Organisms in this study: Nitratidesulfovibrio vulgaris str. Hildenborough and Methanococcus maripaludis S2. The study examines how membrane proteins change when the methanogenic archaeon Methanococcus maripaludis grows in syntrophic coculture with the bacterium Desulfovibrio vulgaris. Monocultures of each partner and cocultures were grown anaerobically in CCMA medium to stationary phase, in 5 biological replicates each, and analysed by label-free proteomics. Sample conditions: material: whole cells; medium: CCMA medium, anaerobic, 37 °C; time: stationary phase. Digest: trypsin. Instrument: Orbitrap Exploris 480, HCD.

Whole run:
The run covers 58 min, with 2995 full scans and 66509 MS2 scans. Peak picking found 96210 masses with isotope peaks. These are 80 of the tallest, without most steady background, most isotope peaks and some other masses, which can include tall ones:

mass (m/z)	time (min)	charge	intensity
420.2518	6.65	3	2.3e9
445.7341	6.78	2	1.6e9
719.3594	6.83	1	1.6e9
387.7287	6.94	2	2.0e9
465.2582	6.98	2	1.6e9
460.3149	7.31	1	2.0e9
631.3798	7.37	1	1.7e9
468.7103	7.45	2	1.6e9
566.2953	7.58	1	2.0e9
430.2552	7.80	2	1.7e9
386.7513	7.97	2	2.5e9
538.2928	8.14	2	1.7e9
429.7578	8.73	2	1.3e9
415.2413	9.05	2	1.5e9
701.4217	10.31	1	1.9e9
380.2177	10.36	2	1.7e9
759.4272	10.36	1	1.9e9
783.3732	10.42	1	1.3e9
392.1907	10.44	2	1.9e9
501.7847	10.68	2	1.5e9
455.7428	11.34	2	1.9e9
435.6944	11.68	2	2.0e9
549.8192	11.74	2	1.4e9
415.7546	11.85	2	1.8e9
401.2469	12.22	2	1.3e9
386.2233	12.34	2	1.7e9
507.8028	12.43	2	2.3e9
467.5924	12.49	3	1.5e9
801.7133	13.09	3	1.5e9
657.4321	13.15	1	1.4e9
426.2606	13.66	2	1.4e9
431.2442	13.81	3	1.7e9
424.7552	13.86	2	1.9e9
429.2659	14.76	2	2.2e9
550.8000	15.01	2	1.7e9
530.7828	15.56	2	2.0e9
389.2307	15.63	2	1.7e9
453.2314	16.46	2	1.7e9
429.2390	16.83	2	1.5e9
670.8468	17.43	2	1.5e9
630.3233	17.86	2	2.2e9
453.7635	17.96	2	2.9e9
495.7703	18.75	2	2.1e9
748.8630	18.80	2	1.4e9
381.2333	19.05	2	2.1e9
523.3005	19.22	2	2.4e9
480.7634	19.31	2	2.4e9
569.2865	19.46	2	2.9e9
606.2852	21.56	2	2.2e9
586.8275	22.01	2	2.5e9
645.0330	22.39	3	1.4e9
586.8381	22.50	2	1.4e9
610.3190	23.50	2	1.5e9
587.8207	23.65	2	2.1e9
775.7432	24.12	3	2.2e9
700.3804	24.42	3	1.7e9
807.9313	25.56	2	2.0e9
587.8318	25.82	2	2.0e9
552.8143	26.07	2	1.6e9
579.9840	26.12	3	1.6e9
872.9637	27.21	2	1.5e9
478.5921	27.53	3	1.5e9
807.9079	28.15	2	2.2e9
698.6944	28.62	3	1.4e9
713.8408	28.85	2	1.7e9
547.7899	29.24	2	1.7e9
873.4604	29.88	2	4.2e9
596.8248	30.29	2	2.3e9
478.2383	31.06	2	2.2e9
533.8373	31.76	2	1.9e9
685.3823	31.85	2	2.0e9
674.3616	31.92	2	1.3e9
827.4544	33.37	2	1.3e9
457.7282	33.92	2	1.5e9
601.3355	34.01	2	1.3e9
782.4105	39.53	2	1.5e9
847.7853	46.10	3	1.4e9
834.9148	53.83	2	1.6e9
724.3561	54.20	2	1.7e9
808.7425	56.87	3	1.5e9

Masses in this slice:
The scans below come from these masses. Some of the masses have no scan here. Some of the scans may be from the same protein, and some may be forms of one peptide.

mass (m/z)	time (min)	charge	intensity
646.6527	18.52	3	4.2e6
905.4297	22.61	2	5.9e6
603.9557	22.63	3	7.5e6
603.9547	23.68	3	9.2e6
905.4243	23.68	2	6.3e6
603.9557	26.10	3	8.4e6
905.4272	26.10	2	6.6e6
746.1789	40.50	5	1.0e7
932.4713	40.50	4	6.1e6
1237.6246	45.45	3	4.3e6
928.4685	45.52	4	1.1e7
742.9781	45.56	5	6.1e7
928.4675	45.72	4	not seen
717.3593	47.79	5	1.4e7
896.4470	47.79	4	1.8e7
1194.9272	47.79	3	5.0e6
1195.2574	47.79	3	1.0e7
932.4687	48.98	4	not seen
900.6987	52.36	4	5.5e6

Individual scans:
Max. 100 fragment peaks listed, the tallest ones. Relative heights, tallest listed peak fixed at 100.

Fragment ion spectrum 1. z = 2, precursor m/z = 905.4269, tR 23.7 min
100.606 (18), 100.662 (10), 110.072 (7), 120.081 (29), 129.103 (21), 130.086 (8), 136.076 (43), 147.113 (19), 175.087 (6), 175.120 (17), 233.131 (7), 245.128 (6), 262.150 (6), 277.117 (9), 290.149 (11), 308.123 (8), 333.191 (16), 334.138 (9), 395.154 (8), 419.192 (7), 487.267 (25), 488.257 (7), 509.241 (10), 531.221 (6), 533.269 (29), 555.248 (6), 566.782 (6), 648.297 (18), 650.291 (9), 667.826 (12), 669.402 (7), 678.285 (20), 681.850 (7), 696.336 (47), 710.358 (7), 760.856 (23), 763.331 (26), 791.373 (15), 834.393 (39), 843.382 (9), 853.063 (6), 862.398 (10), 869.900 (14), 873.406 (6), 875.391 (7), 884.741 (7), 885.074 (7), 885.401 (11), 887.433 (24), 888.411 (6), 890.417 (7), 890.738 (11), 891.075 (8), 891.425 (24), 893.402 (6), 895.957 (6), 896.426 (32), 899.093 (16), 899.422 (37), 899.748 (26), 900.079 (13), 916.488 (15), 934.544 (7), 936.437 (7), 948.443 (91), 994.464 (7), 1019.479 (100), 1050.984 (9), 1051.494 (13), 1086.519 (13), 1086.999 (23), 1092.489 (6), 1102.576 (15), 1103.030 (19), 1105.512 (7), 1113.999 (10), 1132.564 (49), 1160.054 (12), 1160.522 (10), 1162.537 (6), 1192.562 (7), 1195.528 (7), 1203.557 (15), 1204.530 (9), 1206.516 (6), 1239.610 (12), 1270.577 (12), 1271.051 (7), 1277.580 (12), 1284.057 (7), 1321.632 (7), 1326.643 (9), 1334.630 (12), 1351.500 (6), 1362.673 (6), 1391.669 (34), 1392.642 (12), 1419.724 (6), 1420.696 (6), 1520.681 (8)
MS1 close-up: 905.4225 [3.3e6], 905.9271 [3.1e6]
Explained peaks: y_1 +R 175.12, y_2 +S 262.15, y_3 +A 333.19, y_5 +AE 533.27, y_6 +D 648.30, y_7 +D 763.33, y_8 +K 891.43, y_9 +G 948.44, y_10 +A 1019.48, y_11 +L 1132.56, y_11++ 566.78, y_12 +W[+15.9949] 1334.63, y_12++ 667.83, y_13 +G 1391.67, y_13++ 696.34, y_14 +E 1520.68, y_14++ 760.86, y_15++ +F 834.39, y_16++ +A 869.90, b_3 +AAF 290.15, b_4 +E 419.19, b_6 +GW[+15.9949] 678.29, b_7 +L 791.37, b_8 +A 862.40, b_11 +GKD 1162.54, b_12 +D 1277.58, y_2-NH3 245.13, y_8-H2O 873.41, a_6 650.29, precursor-H2O++ 896.43, int. FE 277.12, int. FEG 334.14, Imm-F 120.08
Suggested sequence: AAFEGW[+15.9949]LAGKDDAEASR (high, 90%)

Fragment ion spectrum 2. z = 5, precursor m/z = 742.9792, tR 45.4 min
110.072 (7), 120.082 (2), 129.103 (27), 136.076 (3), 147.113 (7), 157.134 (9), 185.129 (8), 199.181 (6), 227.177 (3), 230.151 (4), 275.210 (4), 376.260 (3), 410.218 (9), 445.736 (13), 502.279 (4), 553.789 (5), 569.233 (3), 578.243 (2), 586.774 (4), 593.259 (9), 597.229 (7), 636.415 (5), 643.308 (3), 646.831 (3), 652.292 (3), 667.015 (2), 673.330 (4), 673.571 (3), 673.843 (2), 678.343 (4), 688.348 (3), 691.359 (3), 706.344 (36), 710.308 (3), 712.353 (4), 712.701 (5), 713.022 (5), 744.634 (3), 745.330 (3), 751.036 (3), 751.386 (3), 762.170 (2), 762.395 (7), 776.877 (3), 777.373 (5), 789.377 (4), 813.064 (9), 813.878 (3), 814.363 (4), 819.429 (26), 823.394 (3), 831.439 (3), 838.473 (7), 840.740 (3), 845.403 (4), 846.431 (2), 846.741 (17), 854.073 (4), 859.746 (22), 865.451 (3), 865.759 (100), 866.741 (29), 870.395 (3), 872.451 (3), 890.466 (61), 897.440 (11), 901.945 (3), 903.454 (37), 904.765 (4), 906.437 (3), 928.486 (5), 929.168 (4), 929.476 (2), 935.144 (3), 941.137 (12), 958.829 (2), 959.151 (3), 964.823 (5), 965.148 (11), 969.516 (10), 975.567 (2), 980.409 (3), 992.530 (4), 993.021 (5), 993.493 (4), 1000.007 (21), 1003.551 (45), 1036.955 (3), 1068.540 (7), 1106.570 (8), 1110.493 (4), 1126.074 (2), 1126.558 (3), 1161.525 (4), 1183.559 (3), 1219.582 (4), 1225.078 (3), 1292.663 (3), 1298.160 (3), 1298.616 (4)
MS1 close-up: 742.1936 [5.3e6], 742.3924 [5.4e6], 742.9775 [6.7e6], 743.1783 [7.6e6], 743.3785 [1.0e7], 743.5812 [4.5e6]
Explained peaks: y_1 +K 147.11, y_2 +K 275.21, y_3 +T 376.26, y_5 +LF 636.42, y_7 +SD 838.47, y_8 +M 969.52, y_9 +H 1106.57, y_9++ 553.79, y_10 +W 1292.66, y_10++ 646.83, y_11++ +M 712.35, y_12++ +E 776.88, y_13++ +H 845.40, y_14++ +L 901.95, y_16++ +PV 1000.01, y_16+++ 667.02, y_17++ +H 1068.54, y_17+++ 712.70, y_18+++ +D 751.04, y_19++ +D 1183.56, y_19+++ 789.38, y_20+++ +A 813.06, y_21+++ +T 846.74, y_22+++ +G 865.76, y_23+++ +L 903.45, y_24+++ +L 941.14, y_25+++ +A 964.82, b_5 593.26, b_6 +I 706.34, b_7 +L 819.43, b_7++ 410.22, b_8 +A 890.47, b_8++ 445.74, b_9 +L 1003.55, b_9++ 502.28, y_1-H2O 129.10, b_8-H2O 872.45, int. LA-CO 157.13, int. LA 185.13, int. IL-CO 199.18, int. IL 227.18, int. TK 230.15, Imm-H 110.07, Imm-F 120.08, Imm-Y 136.08, y_12++ isotope 777.37
Suggested sequence: KYGDEILALLGTADDHPVLHEMWHMSDLFTKK (very high, 99%)

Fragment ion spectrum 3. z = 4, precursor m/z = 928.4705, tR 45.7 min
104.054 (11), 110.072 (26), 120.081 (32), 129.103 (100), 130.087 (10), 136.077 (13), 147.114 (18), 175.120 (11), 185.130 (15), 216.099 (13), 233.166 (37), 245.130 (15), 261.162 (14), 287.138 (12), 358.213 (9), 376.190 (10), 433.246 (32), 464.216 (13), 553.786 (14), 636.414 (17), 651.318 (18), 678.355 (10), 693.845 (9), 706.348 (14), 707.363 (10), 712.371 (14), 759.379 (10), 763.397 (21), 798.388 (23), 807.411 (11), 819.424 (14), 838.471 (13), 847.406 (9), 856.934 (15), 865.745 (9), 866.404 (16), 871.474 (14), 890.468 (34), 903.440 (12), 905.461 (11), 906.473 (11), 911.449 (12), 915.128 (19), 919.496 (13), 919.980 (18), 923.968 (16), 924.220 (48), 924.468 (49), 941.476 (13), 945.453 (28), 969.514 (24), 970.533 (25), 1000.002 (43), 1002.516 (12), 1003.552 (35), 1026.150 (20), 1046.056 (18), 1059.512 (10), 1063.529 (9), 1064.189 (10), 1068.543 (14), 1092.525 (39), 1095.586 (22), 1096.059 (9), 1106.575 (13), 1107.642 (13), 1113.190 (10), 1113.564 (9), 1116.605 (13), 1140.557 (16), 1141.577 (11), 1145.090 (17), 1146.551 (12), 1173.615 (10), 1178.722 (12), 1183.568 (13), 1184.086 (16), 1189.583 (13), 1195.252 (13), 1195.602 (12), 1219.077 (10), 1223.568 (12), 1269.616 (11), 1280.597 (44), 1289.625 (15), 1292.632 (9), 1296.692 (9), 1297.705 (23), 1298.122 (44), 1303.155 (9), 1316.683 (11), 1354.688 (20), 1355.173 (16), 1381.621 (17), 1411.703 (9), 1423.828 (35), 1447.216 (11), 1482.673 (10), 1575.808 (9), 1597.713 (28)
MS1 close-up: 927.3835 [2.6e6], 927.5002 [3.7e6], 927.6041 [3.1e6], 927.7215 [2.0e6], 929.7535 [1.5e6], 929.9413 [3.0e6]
Same neutral mass as scan 2, in a different charge state and at about the same time. Recurring here: that scan's y_8, y_9, y_9++, y_16++, y_17++, y_19++, y_22+++ and y_23+++.
Explained peaks: y_1 +K 147.11, y_5 636.41, y_7 +SD 838.47, y_8 +M 969.51, y_9 +H 1106.58, y_9++ 553.79, y_10 +W 1292.63, y_16++ 1000.00, y_17++ +H 1068.54, y_19++ +DD 1183.57, y_20++ +A 1219.08, y_21++ +T 1269.62, y_22++ +G 1298.12, y_22+++ 865.75, y_23++ +L 1354.69, y_23+++ 903.44, y_26+++ +LAL 1002.52, y_30+++ 1140.56, b_4 464.22, b_6 +EI 706.35, b_7 +L 819.42, b_8 +A 890.47, b_9 +L 1003.55, b_15 1575.81, b_16++ +H 856.93, b_17++ +P 905.46, b_21+++ 763.40, b_23++ +MW 1303.16, b_28+++ 1063.53, y_1-H2O 129.10, y_1-NH3 130.09, y_17-H2O++ 1059.51, y_22-NH3++ 1289.63, a_6 678.36, precursor-H2O++++ 923.97, precursor-NH3++++ 924.22, int. PVLHEM 707.36, Imm-M 104.05, Imm-H 110.07, Imm-F 120.08, Imm-Y 136.08, precursor-NH3++++ isotope 924.47
Suggested sequence: KYGDEILALLGTADDHPVLHEMWHMSDLFTKK (very high, 99%)
Probably co-isolated: FIDTTGMFFFSTQMGK [z=2] - b_2 261.16, b_3 376.19, y_6 651.32, y_7 798.39, y_8 945.45, y_9 1092.53, y_10 1223.57, y_11 1280.60, y_14 1597.71

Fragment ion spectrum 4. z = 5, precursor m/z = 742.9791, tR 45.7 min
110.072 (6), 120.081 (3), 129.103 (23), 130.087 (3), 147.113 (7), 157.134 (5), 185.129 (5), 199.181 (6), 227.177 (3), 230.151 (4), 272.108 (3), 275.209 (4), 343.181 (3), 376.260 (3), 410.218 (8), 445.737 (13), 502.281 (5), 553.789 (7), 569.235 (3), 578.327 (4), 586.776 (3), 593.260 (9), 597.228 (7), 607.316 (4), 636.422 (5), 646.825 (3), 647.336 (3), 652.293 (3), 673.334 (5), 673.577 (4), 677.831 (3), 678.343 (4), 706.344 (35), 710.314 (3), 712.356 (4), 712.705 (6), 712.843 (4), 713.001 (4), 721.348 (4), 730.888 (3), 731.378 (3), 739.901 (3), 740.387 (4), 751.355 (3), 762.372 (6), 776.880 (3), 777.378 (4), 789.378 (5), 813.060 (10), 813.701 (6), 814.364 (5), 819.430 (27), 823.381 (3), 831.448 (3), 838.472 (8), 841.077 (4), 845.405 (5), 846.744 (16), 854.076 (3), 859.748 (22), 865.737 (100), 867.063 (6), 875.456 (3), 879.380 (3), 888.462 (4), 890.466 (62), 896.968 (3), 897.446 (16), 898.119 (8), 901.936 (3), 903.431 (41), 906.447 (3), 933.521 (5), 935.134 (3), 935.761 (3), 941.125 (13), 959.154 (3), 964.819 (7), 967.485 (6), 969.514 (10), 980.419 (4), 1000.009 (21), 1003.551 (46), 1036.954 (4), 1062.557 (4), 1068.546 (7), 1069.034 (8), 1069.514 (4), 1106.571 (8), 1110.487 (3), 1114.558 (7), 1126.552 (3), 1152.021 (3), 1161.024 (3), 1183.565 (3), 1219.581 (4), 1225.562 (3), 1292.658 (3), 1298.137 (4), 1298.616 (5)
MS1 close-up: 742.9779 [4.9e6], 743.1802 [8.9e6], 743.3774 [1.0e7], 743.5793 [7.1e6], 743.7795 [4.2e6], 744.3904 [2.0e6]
Same precursor as scan 2 and at about the same time. Shared peaks include scan 2's y_17++, y_17+++, y_19++, y_19+++, y_20+++, y_21+++, y_24+++ and y_25+++.
Explained peaks: y_1 +K 147.11, y_2 +K 275.21, y_3 +T 376.26, y_5 +LF 636.42, y_7 +SD 838.47, y_8 +M 969.51, y_9 +H 1106.57, y_9++ 553.79, y_10 +W 1292.66, y_10++ 646.83, y_11++ +M 712.36, y_12++ +E 776.88, y_13++ +H 845.41, y_14++ +L 901.94, y_16++ +PV 1000.01, y_17++ +H 1068.55, y_17+++ 712.71, y_19++ +DD 1183.57, y_19+++ 789.38, y_20+++ +A 813.06, y_21+++ +T 846.74, y_22++ +G 1298.14, y_22+++ 865.74, y_23+++ +L 903.43, y_24+++ +L 941.13, y_25+++ +A 964.82, b_5 593.26, b_6 +I 706.34, b_7 +L 819.43, b_7++ 410.22, b_8 +A 890.47, b_8++ 445.74, b_9 +L 1003.55, b_9++ 502.28, b_14++ 730.89, y_1-H2O 129.10, y_1-NH3 130.09, b_11-H2O++ 578.33, int. LA-CO 157.13, int. LA 185.13, int. IL-CO 199.18, int. IL 227.18, int. TK 230.15, Imm-H 110.07, Imm-F 120.08, y_12++ isotope 777.38
Suggested sequence: KYGDEILALLGTADDHPVLHEMWHMSDLFTKK (very high, 99%)

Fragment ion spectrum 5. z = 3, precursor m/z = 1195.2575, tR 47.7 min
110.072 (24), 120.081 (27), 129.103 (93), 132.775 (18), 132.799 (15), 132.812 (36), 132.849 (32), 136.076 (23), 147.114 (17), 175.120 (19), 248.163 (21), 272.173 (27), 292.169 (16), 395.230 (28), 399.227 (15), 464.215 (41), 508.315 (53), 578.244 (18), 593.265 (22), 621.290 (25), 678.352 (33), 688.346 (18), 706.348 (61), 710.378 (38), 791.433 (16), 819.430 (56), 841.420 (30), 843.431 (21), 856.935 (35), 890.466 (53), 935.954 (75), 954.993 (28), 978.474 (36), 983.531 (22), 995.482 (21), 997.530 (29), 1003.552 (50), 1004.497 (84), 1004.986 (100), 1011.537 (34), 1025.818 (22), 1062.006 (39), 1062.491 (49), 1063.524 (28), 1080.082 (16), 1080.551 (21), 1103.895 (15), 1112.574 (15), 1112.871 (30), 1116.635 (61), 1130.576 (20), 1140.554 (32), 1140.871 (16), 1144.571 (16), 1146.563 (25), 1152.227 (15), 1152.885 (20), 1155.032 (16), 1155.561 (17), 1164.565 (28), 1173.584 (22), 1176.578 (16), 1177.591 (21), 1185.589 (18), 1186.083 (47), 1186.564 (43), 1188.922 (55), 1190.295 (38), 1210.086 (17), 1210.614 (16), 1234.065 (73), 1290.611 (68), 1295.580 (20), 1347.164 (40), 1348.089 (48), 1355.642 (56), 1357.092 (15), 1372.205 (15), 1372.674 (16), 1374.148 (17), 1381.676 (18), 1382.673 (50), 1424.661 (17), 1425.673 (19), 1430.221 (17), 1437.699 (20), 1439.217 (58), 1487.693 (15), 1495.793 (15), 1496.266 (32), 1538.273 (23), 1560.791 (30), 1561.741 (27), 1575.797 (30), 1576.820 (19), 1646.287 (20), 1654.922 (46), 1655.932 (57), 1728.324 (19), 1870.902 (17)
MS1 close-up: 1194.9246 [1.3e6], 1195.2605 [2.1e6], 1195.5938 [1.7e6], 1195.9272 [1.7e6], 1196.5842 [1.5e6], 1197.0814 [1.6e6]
Explained peaks: y_1 +K 147.11, y_2 +T 248.16, y_3 +F 395.23, y_4 +L 508.32, y_6 +SD 710.38, y_7 +M 841.42, y_8 +H 978.47, y_9 +W 1164.57, y_10 +M 1295.58, y_11 +E 1424.66, y_15 1870.90, y_15++ 935.95, y_16++ +H 1004.50, y_17++ +D 1062.01, y_19++ +AD 1155.03, y_21++ +GT 1234.07, y_22++ +L 1290.61, y_23++ +L 1347.16, y_24++ +A 1382.67, y_25++ +L 1439.22, y_29++ 1646.29, y_30+++ +Y 1152.23, b_2 +KY 292.17, b_4 +GD 464.22, b_5 +E 593.27, b_6 +I 706.35, b_7 +L 819.43, b_8 +A 890.47, b_9 +L 1003.55, b_10 +L 1116.64, b_15 1575.80, b_16++ +H 856.94, b_18++ +PV 954.99, b_19++ +L 1011.54, b_20++ +H 1080.08, b_21++ +E 1144.57, b_22++ +M 1210.09, y_1-H2O 129.10, y_9-H2O 1146.56, y_16-H2O++ 995.48, y_24-NH3++ 1374.15, y_25-H2O++ 1430.22, b_6-H2O 688.35, a_6 678.35, a_7 791.43, precursor-H2O+++ 1188.92, Imm-H 110.07, Imm-F 120.08, Imm-Y 136.08, y_11 isotope 1425.67
Suggested sequence: KYGDEILALLGTADDHPVLHEMWHMSDLFTK picked at isotope +1 (very high, 99%)

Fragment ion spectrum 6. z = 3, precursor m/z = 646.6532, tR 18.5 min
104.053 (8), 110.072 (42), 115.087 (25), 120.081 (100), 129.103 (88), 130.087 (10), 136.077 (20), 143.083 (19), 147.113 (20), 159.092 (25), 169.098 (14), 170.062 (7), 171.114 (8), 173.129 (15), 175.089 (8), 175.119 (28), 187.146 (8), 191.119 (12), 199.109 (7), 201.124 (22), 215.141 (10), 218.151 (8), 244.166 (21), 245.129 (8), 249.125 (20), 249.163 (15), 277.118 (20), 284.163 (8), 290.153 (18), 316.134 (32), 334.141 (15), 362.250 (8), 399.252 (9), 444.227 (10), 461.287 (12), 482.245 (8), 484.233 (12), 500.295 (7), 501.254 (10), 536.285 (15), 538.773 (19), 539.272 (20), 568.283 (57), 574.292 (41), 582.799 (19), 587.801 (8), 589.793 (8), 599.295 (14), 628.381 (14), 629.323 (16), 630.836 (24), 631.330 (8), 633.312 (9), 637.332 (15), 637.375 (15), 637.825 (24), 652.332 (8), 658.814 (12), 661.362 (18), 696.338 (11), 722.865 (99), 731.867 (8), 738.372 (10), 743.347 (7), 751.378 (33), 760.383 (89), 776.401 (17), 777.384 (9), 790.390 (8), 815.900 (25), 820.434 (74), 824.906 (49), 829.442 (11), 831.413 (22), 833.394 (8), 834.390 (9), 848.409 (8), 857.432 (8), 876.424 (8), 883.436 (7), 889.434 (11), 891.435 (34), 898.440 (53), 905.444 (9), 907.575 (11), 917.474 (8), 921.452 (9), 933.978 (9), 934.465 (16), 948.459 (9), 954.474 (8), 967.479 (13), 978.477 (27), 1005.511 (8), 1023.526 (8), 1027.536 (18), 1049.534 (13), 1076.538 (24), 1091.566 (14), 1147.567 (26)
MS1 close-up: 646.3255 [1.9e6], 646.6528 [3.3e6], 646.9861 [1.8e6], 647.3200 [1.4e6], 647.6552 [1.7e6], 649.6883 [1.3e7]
Relative to scan 1, this peptide measures about 128.10 Da heavier. The peaks in common include scan 1's b_3. Shifted by that mass: scan 1's y_3 to 461.29 (y_4 here), y_5 to 661.36 (y_6 here), y_6 to 776.40 (y_7 here), y_9 to 1076.54 (y_10 here), y_10 to 1147.57 (y_11 here).
Explained peaks: y_1 +K 147.11, y_4 +ASR 461.29, y_6 +AE 661.36, y_7 +D 776.40, y_10 +GKD 1076.54, y_10++ 538.77, y_11 +A 1147.57, y_11++ 574.29, y_12++ +L 630.84, y_13++ +W[+15.9949] 731.87, y_14++ +G 760.38, y_15++ +E 824.91, y_16++ +F 898.44, y_16+++ 599.30, b_2 +AA 143.08, b_3 +F 290.15, y_1-H2O 129.10, y_1-NH3 130.09, y_9-H2O++ 501.25, y_13-H2O++ 722.87, y_14-H2O++ 751.38, y_15-H2O++ 815.90, y_16-H2O++ 889.43, a_2 115.09, int. FEG 334.14, int. GW[+15.9949]LA 444.23, Imm-F 120.08, Imm-W 159.09, y_10++ isotope 539.27
Suggested sequence: AAFEGW[+15.9949]LAGKDDAEASRK (high, 90%)

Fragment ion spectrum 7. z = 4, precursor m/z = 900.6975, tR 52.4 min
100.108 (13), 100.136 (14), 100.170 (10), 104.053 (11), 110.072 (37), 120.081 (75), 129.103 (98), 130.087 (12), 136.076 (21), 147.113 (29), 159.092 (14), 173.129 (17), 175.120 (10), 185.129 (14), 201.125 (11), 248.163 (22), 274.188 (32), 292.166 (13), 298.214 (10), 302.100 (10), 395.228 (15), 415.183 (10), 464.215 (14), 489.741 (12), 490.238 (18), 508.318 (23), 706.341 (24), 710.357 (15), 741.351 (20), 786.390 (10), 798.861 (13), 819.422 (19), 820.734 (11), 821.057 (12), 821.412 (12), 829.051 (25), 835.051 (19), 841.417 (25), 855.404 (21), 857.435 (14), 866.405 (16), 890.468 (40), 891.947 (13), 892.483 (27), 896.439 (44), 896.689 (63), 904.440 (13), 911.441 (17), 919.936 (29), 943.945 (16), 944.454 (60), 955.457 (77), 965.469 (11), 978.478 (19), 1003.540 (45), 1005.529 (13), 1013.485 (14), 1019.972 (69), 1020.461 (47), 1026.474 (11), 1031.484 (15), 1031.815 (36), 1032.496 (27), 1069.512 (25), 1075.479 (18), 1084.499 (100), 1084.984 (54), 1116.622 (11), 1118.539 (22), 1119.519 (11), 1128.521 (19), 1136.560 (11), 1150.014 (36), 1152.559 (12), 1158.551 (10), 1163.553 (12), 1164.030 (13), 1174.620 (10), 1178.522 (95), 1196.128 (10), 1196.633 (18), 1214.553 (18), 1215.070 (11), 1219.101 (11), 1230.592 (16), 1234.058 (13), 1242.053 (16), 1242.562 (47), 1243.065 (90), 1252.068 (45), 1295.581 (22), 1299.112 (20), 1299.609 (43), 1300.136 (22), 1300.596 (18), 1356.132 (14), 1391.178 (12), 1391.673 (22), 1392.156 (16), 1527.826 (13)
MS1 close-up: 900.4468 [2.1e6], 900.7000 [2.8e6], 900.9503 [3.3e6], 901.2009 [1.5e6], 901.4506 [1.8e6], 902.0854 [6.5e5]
Explained peaks: y_1 +K 147.11, y_2 +T 248.16, y_3 +F 395.23, y_4 +L 508.32, y_7 +MSD 841.42, y_8 +H 978.48, y_8++ 489.74, y_10 +MW 1295.58, y_15++ 943.95, y_21++ 1242.05, b_2 +KY 292.17, b_4 +GD 464.22, b_6 +EI 706.34, b_7 +L 819.42, b_8 +A 890.47, b_9 +L 1003.54, b_10 +L 1116.62, b_21++ 1152.56, y_1-H2O 129.10, y_1-NH3 130.09, b_17-H2O++ 896.44, int. ILA 298.21, int. GDE 302.10, int. GDEI 415.18, Imm-M 104.05, Imm-H 110.07, Imm-F 120.08, Imm-Y 136.08, Imm-W 159.09, y_8++ isotope 490.24, y_15++ isotope 944.45, y_21++ isotope 1242.56, y_21++ 2nd isotope 1243.07
Suggested sequence: KYGDEILALLGTADDHPVLH[+15.9949]EMWHMSDLFTK picked at isotope +1 (low, 45%); else KYGDEILALLGTADDHPVLHEM[+15.9949]WHMSDLFTK picked at isotope +1 (very low, 25%); else KYGDEILALLGTADDHPVLHEMW[+15.9949]HMSDLFTK picked at isotope +1 (very low, 10%); else KYGDEILALLGTADDHP[+15.9949]VLHEMWHMSDLFTK picked at isotope +1 (very low, 10%)

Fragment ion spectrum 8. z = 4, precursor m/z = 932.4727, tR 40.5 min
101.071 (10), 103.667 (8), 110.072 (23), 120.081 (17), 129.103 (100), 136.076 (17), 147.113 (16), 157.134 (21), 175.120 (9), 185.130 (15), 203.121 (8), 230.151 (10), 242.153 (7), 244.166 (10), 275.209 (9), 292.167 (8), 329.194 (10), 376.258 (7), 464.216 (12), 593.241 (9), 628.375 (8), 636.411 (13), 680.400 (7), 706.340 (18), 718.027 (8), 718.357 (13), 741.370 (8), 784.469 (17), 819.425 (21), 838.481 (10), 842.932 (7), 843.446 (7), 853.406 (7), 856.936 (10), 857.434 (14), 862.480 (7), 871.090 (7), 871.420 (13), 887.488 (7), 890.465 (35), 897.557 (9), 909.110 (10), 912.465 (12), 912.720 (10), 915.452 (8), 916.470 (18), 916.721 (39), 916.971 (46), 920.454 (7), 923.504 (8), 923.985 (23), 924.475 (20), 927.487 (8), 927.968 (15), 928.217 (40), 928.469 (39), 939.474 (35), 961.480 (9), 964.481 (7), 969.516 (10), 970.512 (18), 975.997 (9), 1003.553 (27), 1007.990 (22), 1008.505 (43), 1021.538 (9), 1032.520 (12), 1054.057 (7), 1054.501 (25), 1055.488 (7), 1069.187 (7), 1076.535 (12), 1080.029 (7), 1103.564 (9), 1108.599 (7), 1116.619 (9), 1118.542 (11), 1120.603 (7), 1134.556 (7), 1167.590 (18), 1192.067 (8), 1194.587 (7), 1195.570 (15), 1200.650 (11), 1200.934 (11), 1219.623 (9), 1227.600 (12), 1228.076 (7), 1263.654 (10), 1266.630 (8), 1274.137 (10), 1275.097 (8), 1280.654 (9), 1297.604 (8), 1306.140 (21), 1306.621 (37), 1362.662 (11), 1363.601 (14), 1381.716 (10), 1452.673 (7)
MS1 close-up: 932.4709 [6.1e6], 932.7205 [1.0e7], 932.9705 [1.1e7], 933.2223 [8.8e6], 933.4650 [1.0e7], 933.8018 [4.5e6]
Against scan 2, this peptide measures about 16.00 Da heavier. The peaks in common include that scan's b_8, b_9, y_1, y_2, y_3, y_5, y_7 and y_8. Shifted by that mass, divided by the ion's charge: scan 2's y_13++ to 853.41, y_16++ to 1007.99, y_17++ to 1076.54, y_17+++ to 718.03, y_22+++ to 871.09.
Explained peaks: y_1 +K 147.11, y_2 +K 275.21, y_3 +T 376.26, y_5 +LF 636.41, y_7 +SD 838.48, y_8 +M 969.52, y_13++ 853.41, y_16++ +PVL 1007.99, y_17++ +H 1076.54, y_17+++ 718.03, y_22++ 1306.14, y_22+++ 871.09, y_23++ +L 1362.66, b_2 +KY 292.17, b_4 +GD 464.22, b_6 +EI 706.34, b_7 +L 819.43, b_8 +A 890.47, b_9 +L 1003.55, b_10 +L 1116.62, b_16++ 856.94, y_1-H2O 129.10, y_22-NH3++ 1297.60, precursor-CH4SO++++ 916.47, precursor-H2O++++ 927.97, precursor-NH3++++ 928.22, Imm-H 110.07, Imm-F 120.08, Imm-Y 136.08, y_17+++ isotope 718.36, b_16++ isotope 857.43, y_22+++ isotope 871.42, precursor-CH4SO++++ isotope 916.72, precursor-CH4SO++++ 2nd isotope 916.97, precursor-NH3++++ isotope 928.47
Suggested sequence: KYGDEILALLGTADDHPVLHEM[+15.9949]WHMSDLFTKK (high, 90%); else KYGDEILALLGTADDHPVLHEMWHM[+15.9949]SDLFTKK (very low, 5%)

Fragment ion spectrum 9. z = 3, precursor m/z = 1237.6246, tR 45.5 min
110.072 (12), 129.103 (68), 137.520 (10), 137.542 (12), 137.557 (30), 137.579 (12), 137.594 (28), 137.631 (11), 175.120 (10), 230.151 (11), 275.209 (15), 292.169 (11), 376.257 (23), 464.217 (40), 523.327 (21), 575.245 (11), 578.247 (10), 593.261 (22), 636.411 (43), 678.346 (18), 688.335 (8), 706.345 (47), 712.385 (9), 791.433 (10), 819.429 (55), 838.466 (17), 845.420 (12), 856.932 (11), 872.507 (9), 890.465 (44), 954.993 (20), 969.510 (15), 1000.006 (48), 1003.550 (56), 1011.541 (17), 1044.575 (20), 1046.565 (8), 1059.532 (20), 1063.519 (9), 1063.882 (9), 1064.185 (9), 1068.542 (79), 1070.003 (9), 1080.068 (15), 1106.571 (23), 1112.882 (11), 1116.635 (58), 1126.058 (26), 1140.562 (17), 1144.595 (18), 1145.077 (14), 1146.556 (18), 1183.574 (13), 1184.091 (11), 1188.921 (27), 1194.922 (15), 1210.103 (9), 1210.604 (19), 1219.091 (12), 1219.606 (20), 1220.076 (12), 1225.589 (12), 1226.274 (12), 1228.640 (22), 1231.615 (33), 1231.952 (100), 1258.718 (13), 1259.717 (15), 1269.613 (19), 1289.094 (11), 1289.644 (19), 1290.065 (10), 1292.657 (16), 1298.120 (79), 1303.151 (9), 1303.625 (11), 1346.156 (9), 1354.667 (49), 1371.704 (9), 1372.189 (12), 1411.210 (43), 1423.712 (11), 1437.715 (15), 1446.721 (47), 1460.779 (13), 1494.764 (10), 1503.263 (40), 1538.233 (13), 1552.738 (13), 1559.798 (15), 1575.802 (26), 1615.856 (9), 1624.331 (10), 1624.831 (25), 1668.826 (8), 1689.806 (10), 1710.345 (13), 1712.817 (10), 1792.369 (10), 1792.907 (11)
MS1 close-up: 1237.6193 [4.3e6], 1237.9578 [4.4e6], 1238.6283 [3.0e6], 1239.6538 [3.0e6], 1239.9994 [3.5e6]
Same neutral mass as scan 3, in a different charge state and at about the same time. The peaks in common include scan 3's y_10, y_16++, y_17++, y_19++, y_20++, y_21++, y_22++ and y_23++.
Explained peaks: y_2 +KK 275.21, y_3 +T 376.26, y_4 +F 523.33, y_5 +L 636.41, y_7 +SD 838.47, y_8 +M 969.51, y_9 +H 1106.57, y_10 +W 1292.66, y_11 +M 1423.71, y_12 +E 1552.74, y_13 +H 1689.81, y_16++ +PVL 1000.01, y_17++ +H 1068.54, y_18++ +D 1126.06, y_19++ +D 1183.57, y_20++ +A 1219.09, y_21++ +T 1269.61, y_22++ +G 1298.12, y_23++ +L 1354.67, y_24++ +L 1411.21, y_25++ +A 1446.72, y_26++ +L 1503.26, y_27++ +I 1559.80, y_28++ +E 1624.33, y_30++ +GD 1710.35, y_31+++ +Y 1194.92, b_2 +KY 292.17, b_4 +GD 464.22, b_5 +E 593.26, b_6 +I 706.35, b_7 +L 819.43, b_8 +A 890.47, b_9 +L 1003.55, b_10 +L 1116.64, b_14 1460.78, b_15 +D 1575.80, b_16++ +H 856.93, b_18++ +PV 954.99, b_19++ +L 1011.54, b_20++ +H 1080.07, b_21++ +E 1144.60, b_22++ +M 1210.10, b_23++ +W 1303.15, b_27++ 1538.23, y_1-H2O 129.10, y_17-H2O++ 1059.53, y_22-H2O++ 1289.09, y_23-NH3++ 1346.16, y_25-H2O++ 1437.72, y_26-NH3++ 1494.76, b_2-H2O++ 137.58, b_5-H2O 575.25, b_6-H2O 688.34, b_17-NH3 1792.91, a_6 678.35, a_7 791.43, precursor-H2O+++ 1231.62, precursor-NH3+++ 1231.95, int. TK 230.15, Imm-H 110.07, b_22++ isotope 1210.60, y_28++ isotope 1624.83
Suggested sequence: KYGDEILALLGTADDHPVLHEMWHMSDLFTKK (very high, 99%)

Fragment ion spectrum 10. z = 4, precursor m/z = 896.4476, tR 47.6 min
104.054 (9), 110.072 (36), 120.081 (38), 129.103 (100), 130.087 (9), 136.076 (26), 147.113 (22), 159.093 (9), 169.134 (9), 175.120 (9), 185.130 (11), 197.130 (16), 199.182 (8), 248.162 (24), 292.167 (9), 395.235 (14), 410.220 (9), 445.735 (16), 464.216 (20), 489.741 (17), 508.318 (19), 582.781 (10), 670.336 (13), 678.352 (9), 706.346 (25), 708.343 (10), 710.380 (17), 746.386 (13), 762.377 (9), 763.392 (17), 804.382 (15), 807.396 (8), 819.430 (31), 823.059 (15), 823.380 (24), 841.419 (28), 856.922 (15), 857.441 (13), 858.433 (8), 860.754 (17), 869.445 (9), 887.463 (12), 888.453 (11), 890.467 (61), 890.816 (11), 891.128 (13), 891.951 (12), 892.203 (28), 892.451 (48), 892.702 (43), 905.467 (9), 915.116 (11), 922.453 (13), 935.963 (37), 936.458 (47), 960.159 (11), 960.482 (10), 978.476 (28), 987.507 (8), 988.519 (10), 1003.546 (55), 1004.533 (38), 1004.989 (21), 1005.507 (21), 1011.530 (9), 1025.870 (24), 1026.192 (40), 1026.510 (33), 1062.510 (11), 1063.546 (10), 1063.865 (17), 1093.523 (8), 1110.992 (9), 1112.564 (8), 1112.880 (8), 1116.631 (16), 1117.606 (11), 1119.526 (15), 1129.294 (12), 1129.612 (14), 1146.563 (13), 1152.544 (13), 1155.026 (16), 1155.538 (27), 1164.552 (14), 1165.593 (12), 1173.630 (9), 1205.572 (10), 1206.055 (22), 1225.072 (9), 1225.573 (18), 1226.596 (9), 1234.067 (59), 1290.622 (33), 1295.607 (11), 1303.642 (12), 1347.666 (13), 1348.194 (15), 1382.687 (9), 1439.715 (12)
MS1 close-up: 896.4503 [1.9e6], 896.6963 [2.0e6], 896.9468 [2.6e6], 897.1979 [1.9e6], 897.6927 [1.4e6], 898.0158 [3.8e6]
Relative to scan 9, the neutral mass is about 128.09 Da lighter. Recurring here: that scan's b_4, b_6, b_7, b_8, b_9, b_10, b_16++ and b_19++. Moved by the same mass: that scan's y_2 to 147.11 (y_1 here), y_3 to 248.16 (y_2 here), y_4 to 395.24 (y_3 here), y_5 to 508.32 (y_4 here), y_7 to 710.38 (y_6 here).
Explained peaks: y_1 +K 147.11, y_2 +T 248.16, y_3 +F 395.24, y_4 +L 508.32, y_6 +SD 710.38, y_7 +M 841.42, y_8 +H 978.48, y_8++ 489.74, y_9 +W 1164.55, y_9++ 582.78, y_10 +M 1295.61, y_15++ 935.96, y_17+++ +DH 708.34, y_18++ +D 1119.53, y_19++ +A 1155.03, y_20++ +T 1205.57, y_21++ +G 1234.07, y_21+++ 823.06, y_22++ +L 1290.62, y_22+++ 860.75, y_24++ +AL 1382.69, b_2 +KY 292.17, b_4 +GD 464.22, b_6 +EI 706.35, b_7 +L 819.43, b_7++ 410.22, b_8 +A 890.47, b_8++ 445.74, b_9 +L 1003.55, b_10 +L 1116.63, b_11 +G 1173.63, b_16++ 856.92, b_17++ +P 905.47, b_19++ +VL 1011.53, b_21+++ +HE 763.39, y_1-H2O 129.10, y_1-NH3 130.09, y_8-H2O 960.48, y_9-H2O 1146.56, y_18-NH3++ 1110.99, y_21-H2O++ 1225.07, y_21-NH3++ 1225.57, a_6 678.35, precursor-H2O++++ 891.95, precursor-NH3++++ 892.20, int. PV-CO 169.13, int. LA 185.13, int. PV 197.13, Imm-M 104.05, Imm-H 110.07, Imm-F 120.08, Imm-Y 136.08, Imm-W 159.09, precursor-NH3++++ isotope 892.45, precursor-NH3++++ 2nd isotope 892.70, y_15++ isotope 936.46
Suggested sequence: KYGDEILALLGTADDHPVLHEMWHMSDLFTK (very high, 99%)

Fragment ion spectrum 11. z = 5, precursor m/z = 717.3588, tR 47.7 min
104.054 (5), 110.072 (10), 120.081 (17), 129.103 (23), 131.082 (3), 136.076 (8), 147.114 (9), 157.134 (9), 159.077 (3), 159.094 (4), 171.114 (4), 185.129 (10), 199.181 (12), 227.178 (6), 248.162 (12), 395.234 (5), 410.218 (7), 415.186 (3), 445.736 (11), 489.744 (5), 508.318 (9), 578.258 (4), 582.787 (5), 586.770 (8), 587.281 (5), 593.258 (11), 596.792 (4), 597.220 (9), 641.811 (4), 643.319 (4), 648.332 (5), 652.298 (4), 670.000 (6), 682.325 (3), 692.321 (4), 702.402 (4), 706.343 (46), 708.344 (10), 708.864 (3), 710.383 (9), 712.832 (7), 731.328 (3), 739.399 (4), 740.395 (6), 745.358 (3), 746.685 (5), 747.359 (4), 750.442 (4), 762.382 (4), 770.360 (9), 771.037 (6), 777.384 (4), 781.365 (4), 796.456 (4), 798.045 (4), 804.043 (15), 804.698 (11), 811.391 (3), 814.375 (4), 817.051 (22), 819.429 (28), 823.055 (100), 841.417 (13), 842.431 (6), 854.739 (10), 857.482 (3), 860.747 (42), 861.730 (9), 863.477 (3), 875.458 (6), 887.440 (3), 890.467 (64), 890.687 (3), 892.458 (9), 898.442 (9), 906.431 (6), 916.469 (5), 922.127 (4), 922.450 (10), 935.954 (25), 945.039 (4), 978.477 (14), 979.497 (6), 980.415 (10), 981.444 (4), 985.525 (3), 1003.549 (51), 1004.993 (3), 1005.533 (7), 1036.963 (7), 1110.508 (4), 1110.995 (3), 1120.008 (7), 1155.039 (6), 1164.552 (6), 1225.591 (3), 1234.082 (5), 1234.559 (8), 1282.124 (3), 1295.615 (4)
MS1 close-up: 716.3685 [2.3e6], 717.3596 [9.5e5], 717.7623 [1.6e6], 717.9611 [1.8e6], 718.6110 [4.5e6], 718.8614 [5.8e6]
Same neutral mass as scan 10, at another charge and at about the same time. The peaks in common include that scan's y_9++, y_10, y_15++, y_17+++, y_19++, y_21++, y_21+++ and y_22+++.
Explained peaks: y_1 +K 147.11, y_2 +T 248.16, y_3 +F 395.23, y_4 +L 508.32, y_6 +SD 710.38, y_7 +M 841.42, y_8 +H 978.48, y_8++ 489.74, y_9 +W 1164.55, y_9++ 582.79, y_10 +M 1295.62, y_11++ +E 712.83, y_12++ +H 781.37, y_14++ +VL 887.44, y_15++ +P 935.95, y_16+++ +H 670.00, y_17+++ +D 708.34, y_18+++ +D 746.69, y_19++ +A 1155.04, y_19+++ 770.36, y_20+++ +T 804.04, y_21++ +G 1234.08, y_21+++ 823.06, y_22+++ +L 860.75, y_23+++ +L 898.44, y_24+++ +A 922.13, b_5 593.26, b_6 +I 706.34, b_7 +L 819.43, b_7++ 410.22, b_8 +A 890.47, b_8++ 445.74, b_9 +L 1003.55, y_1-H2O 129.10, y_18-H2O++ 1110.51, y_18-NH3++ 1111.00, y_22-NH3++ 1282.12, b_9-H2O 985.53, int. GT-CO 131.08, int. LA-CO 157.13, int. GT 159.08, int. LG 171.11, int. LA 185.13, int. IL-CO 199.18, int. IL 227.18, int. GDEI 415.19, Imm-M 104.05, Imm-H 110.07, Imm-F 120.08, Imm-Y 136.08, Imm-W 159.09
Suggested sequence: KYGDEILALLGTADDHPVLHEMWHMSDLFTK (very high, 99%)

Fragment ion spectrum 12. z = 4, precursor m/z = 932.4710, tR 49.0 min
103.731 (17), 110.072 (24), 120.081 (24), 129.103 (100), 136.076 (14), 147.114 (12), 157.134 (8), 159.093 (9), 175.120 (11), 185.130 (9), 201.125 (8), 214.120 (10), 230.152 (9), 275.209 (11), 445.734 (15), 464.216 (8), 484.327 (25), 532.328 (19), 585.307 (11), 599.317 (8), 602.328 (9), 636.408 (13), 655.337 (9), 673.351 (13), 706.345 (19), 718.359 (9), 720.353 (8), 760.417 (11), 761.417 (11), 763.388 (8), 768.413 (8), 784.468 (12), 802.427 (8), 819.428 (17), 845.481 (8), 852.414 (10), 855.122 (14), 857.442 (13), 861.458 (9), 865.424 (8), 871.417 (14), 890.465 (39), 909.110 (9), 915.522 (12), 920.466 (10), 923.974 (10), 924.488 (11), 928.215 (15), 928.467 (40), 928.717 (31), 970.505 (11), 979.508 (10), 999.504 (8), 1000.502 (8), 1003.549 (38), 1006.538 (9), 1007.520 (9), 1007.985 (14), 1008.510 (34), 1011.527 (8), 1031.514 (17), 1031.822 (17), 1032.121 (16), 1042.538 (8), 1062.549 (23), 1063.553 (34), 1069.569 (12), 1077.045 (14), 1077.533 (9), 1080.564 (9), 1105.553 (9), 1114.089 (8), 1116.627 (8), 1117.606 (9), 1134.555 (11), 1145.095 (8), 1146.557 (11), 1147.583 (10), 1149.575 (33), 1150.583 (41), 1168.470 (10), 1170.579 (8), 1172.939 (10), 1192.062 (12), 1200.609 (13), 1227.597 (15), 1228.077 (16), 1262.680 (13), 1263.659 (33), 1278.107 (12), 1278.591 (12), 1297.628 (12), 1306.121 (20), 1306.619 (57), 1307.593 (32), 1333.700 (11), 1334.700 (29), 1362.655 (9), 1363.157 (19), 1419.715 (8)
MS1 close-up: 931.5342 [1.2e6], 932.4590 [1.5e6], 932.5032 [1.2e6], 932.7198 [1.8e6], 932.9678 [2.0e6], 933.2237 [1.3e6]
The same precursor as scan 8, but 8 min later. A modification may sit on another residue here, which would move the fragments between the two sites. Recurring here: that scan's b_9, b_10, y_1, y_2, y_5, y_16++, y_22++ and y_23++.
Explained peaks: y_1 +K 147.11, y_2 +K 275.21, y_5 +LFT 636.41, y_11++ 720.35, y_16++ 1007.99, y_22++ 1306.12, y_23++ +L 1362.66, b_4 464.22, b_6 +EI 706.35, b_7 +L 819.43, b_8 +A 890.47, b_8++ 445.73, b_9 +L 1003.55, b_10 +L 1116.63, b_19++ 1011.53, b_21+++ +HE 763.39, y_1-H2O 129.10, y_9-NH3 1105.55, y_16-NH3++ 999.50, b_24-NH3++ 1363.16, precursor-NH3++++ 928.22, Imm-H 110.07, Imm-F 120.08, Imm-Y 136.08, Imm-W 159.09, precursor-NH3++++ isotope 928.47, precursor-NH3++++ 2nd isotope 928.72, y_22++ isotope 1306.62
Suggested sequence: KYGDEILALLGTADDHPVLHEMWHM[+15.9949]SDLFTKK (low, 50%); else KYGDEILALLGTADDHPVLHEM[+15.9949]WHMSDLFTKK (very low, 35%)

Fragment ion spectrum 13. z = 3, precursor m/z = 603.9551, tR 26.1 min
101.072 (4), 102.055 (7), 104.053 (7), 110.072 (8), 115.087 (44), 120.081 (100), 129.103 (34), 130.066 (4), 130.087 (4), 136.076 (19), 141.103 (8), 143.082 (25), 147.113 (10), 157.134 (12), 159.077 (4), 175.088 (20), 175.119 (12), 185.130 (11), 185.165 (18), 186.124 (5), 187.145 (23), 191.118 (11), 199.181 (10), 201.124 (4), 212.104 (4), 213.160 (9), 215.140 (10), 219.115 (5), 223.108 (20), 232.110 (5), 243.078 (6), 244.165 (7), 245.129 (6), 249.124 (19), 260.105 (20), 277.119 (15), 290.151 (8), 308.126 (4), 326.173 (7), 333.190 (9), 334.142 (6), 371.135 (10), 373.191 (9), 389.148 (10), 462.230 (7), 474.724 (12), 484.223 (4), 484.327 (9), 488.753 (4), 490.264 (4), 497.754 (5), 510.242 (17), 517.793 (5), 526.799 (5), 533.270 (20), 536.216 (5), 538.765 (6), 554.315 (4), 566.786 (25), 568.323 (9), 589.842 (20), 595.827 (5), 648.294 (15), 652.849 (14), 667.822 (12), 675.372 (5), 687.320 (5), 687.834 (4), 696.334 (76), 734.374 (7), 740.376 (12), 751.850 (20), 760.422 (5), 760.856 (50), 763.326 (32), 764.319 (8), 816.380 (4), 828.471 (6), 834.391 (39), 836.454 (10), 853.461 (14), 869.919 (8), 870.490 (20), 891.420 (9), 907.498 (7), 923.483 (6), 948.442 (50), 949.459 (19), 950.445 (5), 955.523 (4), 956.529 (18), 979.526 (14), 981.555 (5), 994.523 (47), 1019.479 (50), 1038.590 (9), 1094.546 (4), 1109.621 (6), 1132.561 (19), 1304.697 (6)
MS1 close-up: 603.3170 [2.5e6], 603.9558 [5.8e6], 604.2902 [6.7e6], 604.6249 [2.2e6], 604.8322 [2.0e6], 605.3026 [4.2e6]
The same neutral mass as scan 1, at another charge, but 2 min later. Shared peaks include scan 1's y_9, y_10, y_11, y_11++, y_12++, y_13++, y_14++ and y_15++.
Explained peaks: y_1 +R 175.12, y_3 +AS 333.19, y_4 +E 462.23, y_5 +A 533.27, y_6 +D 648.29, y_7 +D 763.33, y_8 +K 891.42, y_9 +G 948.44, y_9++ 474.72, y_10 +A 1019.48, y_10++ 510.24, y_11 +L 1132.56, y_11++ 566.79, y_12++ +W[+15.9949] 667.82, y_13++ +G 696.33, y_14++ +E 760.86, y_15++ +F 834.39, b_2 +AA 143.08, b_3 +F 290.15, y_2-NH3 245.13, y_4-NH3++ 223.11, y_14-H2O++ 751.85, a_2 115.09, int. LA-CO 157.13, int. AS 159.08, int. LA 185.13, int. GK 186.12, int. AF-CO 191.12, int. AF 219.12, int. GW[+15.9949]-CO 232.11, int. FE-CO 249.12, int. GW[+15.9949] 260.11, int. FE 277.12, int. FEG 334.14, int. EGW[+15.9949]-H2O 371.14, int. GW[+15.9949]L 373.19, int. EGW[+15.9949] 389.15, int. FEGW[+15.9949] 536.22, Imm-E 102.06, Imm-F 120.08
Suggested sequence: AAFEGW[+15.9949]LAGKDDAEASR (high, 90%)

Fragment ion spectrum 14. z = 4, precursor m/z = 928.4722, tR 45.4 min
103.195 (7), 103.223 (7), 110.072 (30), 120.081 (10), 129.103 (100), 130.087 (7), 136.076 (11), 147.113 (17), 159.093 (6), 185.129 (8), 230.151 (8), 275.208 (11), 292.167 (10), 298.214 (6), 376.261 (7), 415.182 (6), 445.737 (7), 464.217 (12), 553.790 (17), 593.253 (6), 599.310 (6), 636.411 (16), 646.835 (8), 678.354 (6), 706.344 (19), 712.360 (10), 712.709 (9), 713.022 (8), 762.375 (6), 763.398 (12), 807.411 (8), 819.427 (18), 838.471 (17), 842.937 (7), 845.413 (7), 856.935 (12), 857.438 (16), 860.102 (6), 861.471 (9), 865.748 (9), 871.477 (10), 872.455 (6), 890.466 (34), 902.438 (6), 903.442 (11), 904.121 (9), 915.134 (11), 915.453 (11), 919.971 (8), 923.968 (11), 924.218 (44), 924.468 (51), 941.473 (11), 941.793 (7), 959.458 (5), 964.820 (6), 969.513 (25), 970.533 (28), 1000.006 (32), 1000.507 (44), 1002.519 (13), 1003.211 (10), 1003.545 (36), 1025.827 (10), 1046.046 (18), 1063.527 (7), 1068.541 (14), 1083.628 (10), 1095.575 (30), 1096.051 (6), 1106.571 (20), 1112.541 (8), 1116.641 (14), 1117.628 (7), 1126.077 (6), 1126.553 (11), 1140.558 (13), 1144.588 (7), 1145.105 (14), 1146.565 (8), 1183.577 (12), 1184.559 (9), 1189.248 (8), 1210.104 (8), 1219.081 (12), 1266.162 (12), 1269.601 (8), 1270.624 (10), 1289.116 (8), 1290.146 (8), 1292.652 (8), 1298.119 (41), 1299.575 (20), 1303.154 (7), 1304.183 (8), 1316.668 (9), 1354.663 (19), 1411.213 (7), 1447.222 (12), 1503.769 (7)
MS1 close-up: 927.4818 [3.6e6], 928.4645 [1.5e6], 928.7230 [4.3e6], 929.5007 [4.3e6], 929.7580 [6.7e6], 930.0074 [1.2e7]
The same neutral mass as scan 2, at another charge and at about the same time. The peaks in common include scan 2's y_11++, y_13++, y_16++, y_17++, y_19++, y_22+++, y_23+++ and y_25+++.
Explained peaks: y_1 +K 147.11, y_2 +K 275.21, y_3 +T 376.26, y_5 +LF 636.41, y_7 +SD 838.47, y_8 +M 969.51, y_9 +H 1106.57, y_9++ 553.79, y_10 +W 1292.65, y_10++ 646.84, y_11++ +M 712.36, y_13++ +HE 845.41, y_16++ +PVL 1000.01, y_17++ +H 1068.54, y_19++ +DD 1183.58, y_20++ +A 1219.08, y_21++ +T 1269.60, y_22++ +G 1298.12, y_22+++ 865.75, y_23++ +L 1354.66, y_23+++ 903.44, y_24++ +L 1411.21, y_25+++ +A 964.82, y_26+++ +L 1002.52, y_30+++ 1140.56, b_2 +KY 292.17, b_4 +GD 464.22, b_5 +E 593.25, b_6 +I 706.34, b_7 +L 819.43, b_8 +A 890.47, b_8++ 445.74, b_9 +L 1003.55, b_10 +L 1116.64, b_16++ 856.94, b_21++ 1144.59, b_21+++ 763.40, b_22++ +M 1210.10, b_23++ +W 1303.15, b_27+++ 1025.83, b_28+++ +L 1063.53, b_29+++ +F 1112.54, y_1-H2O 129.10, y_1-NH3 130.09, y_22-H2O++ 1289.12, b_8-H2O 872.46, a_6 678.35, precursor-H2O++++ 923.97, precursor-NH3++++ 924.22, int. LA 185.13, int. TK 230.15, int. ILA 298.21, int. GDEI 415.18, Imm-H 110.07, Imm-F 120.08, Imm-Y 136.08, Imm-W 159.09, b_16++ isotope 857.44, precursor-NH3++++ isotope 924.47, y_16++ isotope 1000.51
Suggested sequence: KYGDEILALLGTADDHPVLHEMWHMSDLFTKK (very high, 99%)

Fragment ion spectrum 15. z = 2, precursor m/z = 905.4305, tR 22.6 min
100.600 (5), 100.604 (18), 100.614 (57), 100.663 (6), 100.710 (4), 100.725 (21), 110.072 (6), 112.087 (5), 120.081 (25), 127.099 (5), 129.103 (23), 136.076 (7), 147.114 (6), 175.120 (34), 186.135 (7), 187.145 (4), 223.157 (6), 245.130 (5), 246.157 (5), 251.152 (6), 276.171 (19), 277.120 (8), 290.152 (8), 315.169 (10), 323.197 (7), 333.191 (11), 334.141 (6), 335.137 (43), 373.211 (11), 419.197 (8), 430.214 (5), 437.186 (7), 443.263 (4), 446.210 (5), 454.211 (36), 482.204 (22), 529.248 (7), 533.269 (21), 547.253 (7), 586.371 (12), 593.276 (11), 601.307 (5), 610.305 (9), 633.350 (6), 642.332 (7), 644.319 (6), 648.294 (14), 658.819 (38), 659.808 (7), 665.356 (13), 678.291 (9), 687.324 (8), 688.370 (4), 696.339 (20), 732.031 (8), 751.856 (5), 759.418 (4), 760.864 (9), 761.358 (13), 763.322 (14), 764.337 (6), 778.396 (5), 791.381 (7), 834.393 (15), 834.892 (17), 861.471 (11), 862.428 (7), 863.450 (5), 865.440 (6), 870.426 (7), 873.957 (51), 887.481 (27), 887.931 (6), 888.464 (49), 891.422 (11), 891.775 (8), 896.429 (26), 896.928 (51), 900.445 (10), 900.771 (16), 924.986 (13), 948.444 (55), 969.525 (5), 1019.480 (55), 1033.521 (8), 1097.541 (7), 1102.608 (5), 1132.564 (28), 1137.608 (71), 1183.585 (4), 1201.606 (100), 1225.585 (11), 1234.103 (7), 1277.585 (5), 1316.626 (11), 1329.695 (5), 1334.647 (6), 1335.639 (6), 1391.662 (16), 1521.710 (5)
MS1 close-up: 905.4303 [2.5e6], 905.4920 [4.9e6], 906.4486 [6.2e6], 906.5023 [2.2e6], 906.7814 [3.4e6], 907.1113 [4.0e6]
Same neutral mass as scan 13, at another charge, but 4 min earlier. Recurring here: that scan's y_7, y_8, y_9, y_10, y_11, y_13++, y_14++ and y_15++.
Explained peaks: y_1 +R 175.12, y_3 +AS 333.19, y_5 +AE 533.27, y_6 +D 648.29, y_7 +D 763.32, y_8 +K 891.42, y_8++ 446.21, y_9 +G 948.44, y_10 +A 1019.48, y_11 +L 1132.56, y_12 +W[+15.9949] 1334.65, y_13 +G 1391.66, y_13++ 696.34, y_14++ +E 760.86, y_15++ +F 834.39, b_3 +AAF 290.15, b_4 +E 419.20, b_6 +GW[+15.9949] 678.29, b_7 +L 791.38, b_8 +A 862.43, b_12 1277.59, y_2-NH3 245.13, y_12-H2O 1316.63, y_12-H2O++ 658.82, y_13-H2O++ 687.32, y_14-H2O++ 751.86, precursor-H2O++ 896.43, precursor-NH3++ 896.93, int. FEG 334.14, Imm-R-NH3 112.09, Imm-F 120.08, y_15++ isotope 834.89, y_12 isotope 1335.64
Suggested sequence: AAFEGW[+15.9949]LAGKDDAEASR (high, 90%)

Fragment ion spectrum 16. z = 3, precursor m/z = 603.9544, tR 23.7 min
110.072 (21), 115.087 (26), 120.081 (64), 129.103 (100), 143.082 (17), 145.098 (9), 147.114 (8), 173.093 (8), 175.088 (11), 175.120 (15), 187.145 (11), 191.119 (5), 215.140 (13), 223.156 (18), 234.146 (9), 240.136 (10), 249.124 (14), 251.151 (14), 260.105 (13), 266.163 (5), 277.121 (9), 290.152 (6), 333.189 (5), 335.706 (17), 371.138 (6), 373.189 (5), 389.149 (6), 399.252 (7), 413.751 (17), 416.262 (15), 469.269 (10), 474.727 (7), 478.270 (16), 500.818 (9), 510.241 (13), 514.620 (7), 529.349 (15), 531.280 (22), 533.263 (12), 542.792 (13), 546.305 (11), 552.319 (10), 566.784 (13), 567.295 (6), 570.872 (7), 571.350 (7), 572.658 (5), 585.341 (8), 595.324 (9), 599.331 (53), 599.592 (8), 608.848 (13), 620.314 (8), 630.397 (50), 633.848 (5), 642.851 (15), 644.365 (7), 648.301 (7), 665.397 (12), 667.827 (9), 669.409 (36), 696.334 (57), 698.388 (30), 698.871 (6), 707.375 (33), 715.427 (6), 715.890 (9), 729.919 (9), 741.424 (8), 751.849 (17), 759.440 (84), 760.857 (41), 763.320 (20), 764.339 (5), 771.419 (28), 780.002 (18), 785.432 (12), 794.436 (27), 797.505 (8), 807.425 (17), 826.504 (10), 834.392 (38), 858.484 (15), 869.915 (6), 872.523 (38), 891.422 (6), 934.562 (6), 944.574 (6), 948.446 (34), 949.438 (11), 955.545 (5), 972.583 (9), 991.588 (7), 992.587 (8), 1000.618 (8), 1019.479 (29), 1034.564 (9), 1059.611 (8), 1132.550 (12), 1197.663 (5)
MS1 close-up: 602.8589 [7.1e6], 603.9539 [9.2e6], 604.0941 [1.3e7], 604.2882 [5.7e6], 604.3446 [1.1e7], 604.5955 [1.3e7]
Same precursor as scan 13, but 2 min earlier. Recurring here: scan 13's y_10, y_10++, y_11, y_11++, y_12++, y_13++, y_14++ and y_15++.
Explained peaks: y_1 +R 175.12, y_3 +AS 333.19, y_5 +AE 533.26, y_6 +D 648.30, y_7 +D 763.32, y_8 +K 891.42, y_9 +G 948.45, y_9++ 474.73, y_10 +A 1019.48, y_10++ 510.24, y_11 +L 1132.55, y_11++ 566.78, y_12++ +W[+15.9949] 667.83, y_13++ +G 696.33, y_14++ +E 760.86, y_15++ +F 834.39, y_16++ +A 869.92, b_2 +AA 143.08, b_3 +F 290.15, y_14-H2O++ 751.85, a_2 115.09, int. EGW[+15.9949]-H2O 371.14, int. GW[+15.9949]L 373.19, int. EGW[+15.9949] 389.15, Imm-F 120.08
Suggested sequence: AAFEGW[+15.9949]LAGKDDAEASR (high, 90%)

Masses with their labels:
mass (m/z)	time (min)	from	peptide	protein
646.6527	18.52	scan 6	AAFEGW[+15.9949]LAGKDDAEASRK	poR
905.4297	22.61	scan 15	AAFEGW[+15.9949]LAGKDDAEASR	poR
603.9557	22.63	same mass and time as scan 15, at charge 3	AAFEGW[+15.9949]LAGKDDAEASR	poR
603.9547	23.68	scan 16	AAFEGW[+15.9949]LAGKDDAEASR	poR
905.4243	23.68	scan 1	AAFEGW[+15.9949]LAGKDDAEASR	poR
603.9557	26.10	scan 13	AAFEGW[+15.9949]LAGKDDAEASR	poR
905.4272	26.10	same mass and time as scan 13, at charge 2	AAFEGW[+15.9949]LAGKDDAEASR	poR
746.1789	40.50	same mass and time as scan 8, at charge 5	KYGDEILALLGTADDHPVLHEM[+15.9949]WHMSDLFTKK (site uncertain)	poR
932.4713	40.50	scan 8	KYGDEILALLGTADDHPVLHEM[+15.9949]WHMSDLFTKK (site uncertain)	poR
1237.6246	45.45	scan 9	KYGDEILALLGTADDHPVLHEMWHMSDLFTKK	poR
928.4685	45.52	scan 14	KYGDEILALLGTADDHPVLHEMWHMSDLFTKK	poR
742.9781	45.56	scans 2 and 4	KYGDEILALLGTADDHPVLHEMWHMSDLFTKK	poR
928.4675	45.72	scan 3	KYGDEILALLGTADDHPVLHEMWHMSDLFTKK	poR
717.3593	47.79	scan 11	KYGDEILALLGTADDHPVLHEMWHMSDLFTK	poR
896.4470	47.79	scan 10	KYGDEILALLGTADDHPVLHEMWHMSDLFTK	poR
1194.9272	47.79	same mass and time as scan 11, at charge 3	KYGDEILALLGTADDHPVLHEMWHMSDLFTK	poR
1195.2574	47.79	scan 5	KYGDEILALLGTADDHPVLHEMWHMSDLFTK picked at isotope +1	poR
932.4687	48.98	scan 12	KYGDEILALLGTADDHPVLHEMWHM[+15.9949]SDLFTKK (site uncertain)	poR
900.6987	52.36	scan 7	KYGDEILALLGTADDHPVLH[+15.9949]EMWHMSDLFTK picked at isotope +1 (site uncertain)	poR

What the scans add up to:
- Scans 1, 2, 3, 4, 5, 6, 7, 8, 9, 10, 11, 12, 13, 14, 15 and 16: 4 peptides of Pyruvate:ferredoxin oxidoreductase (poR, Q726T1, Nitratidesulfovibrio vulgaris). These scans cover residues 908-956 of its 1215 residues.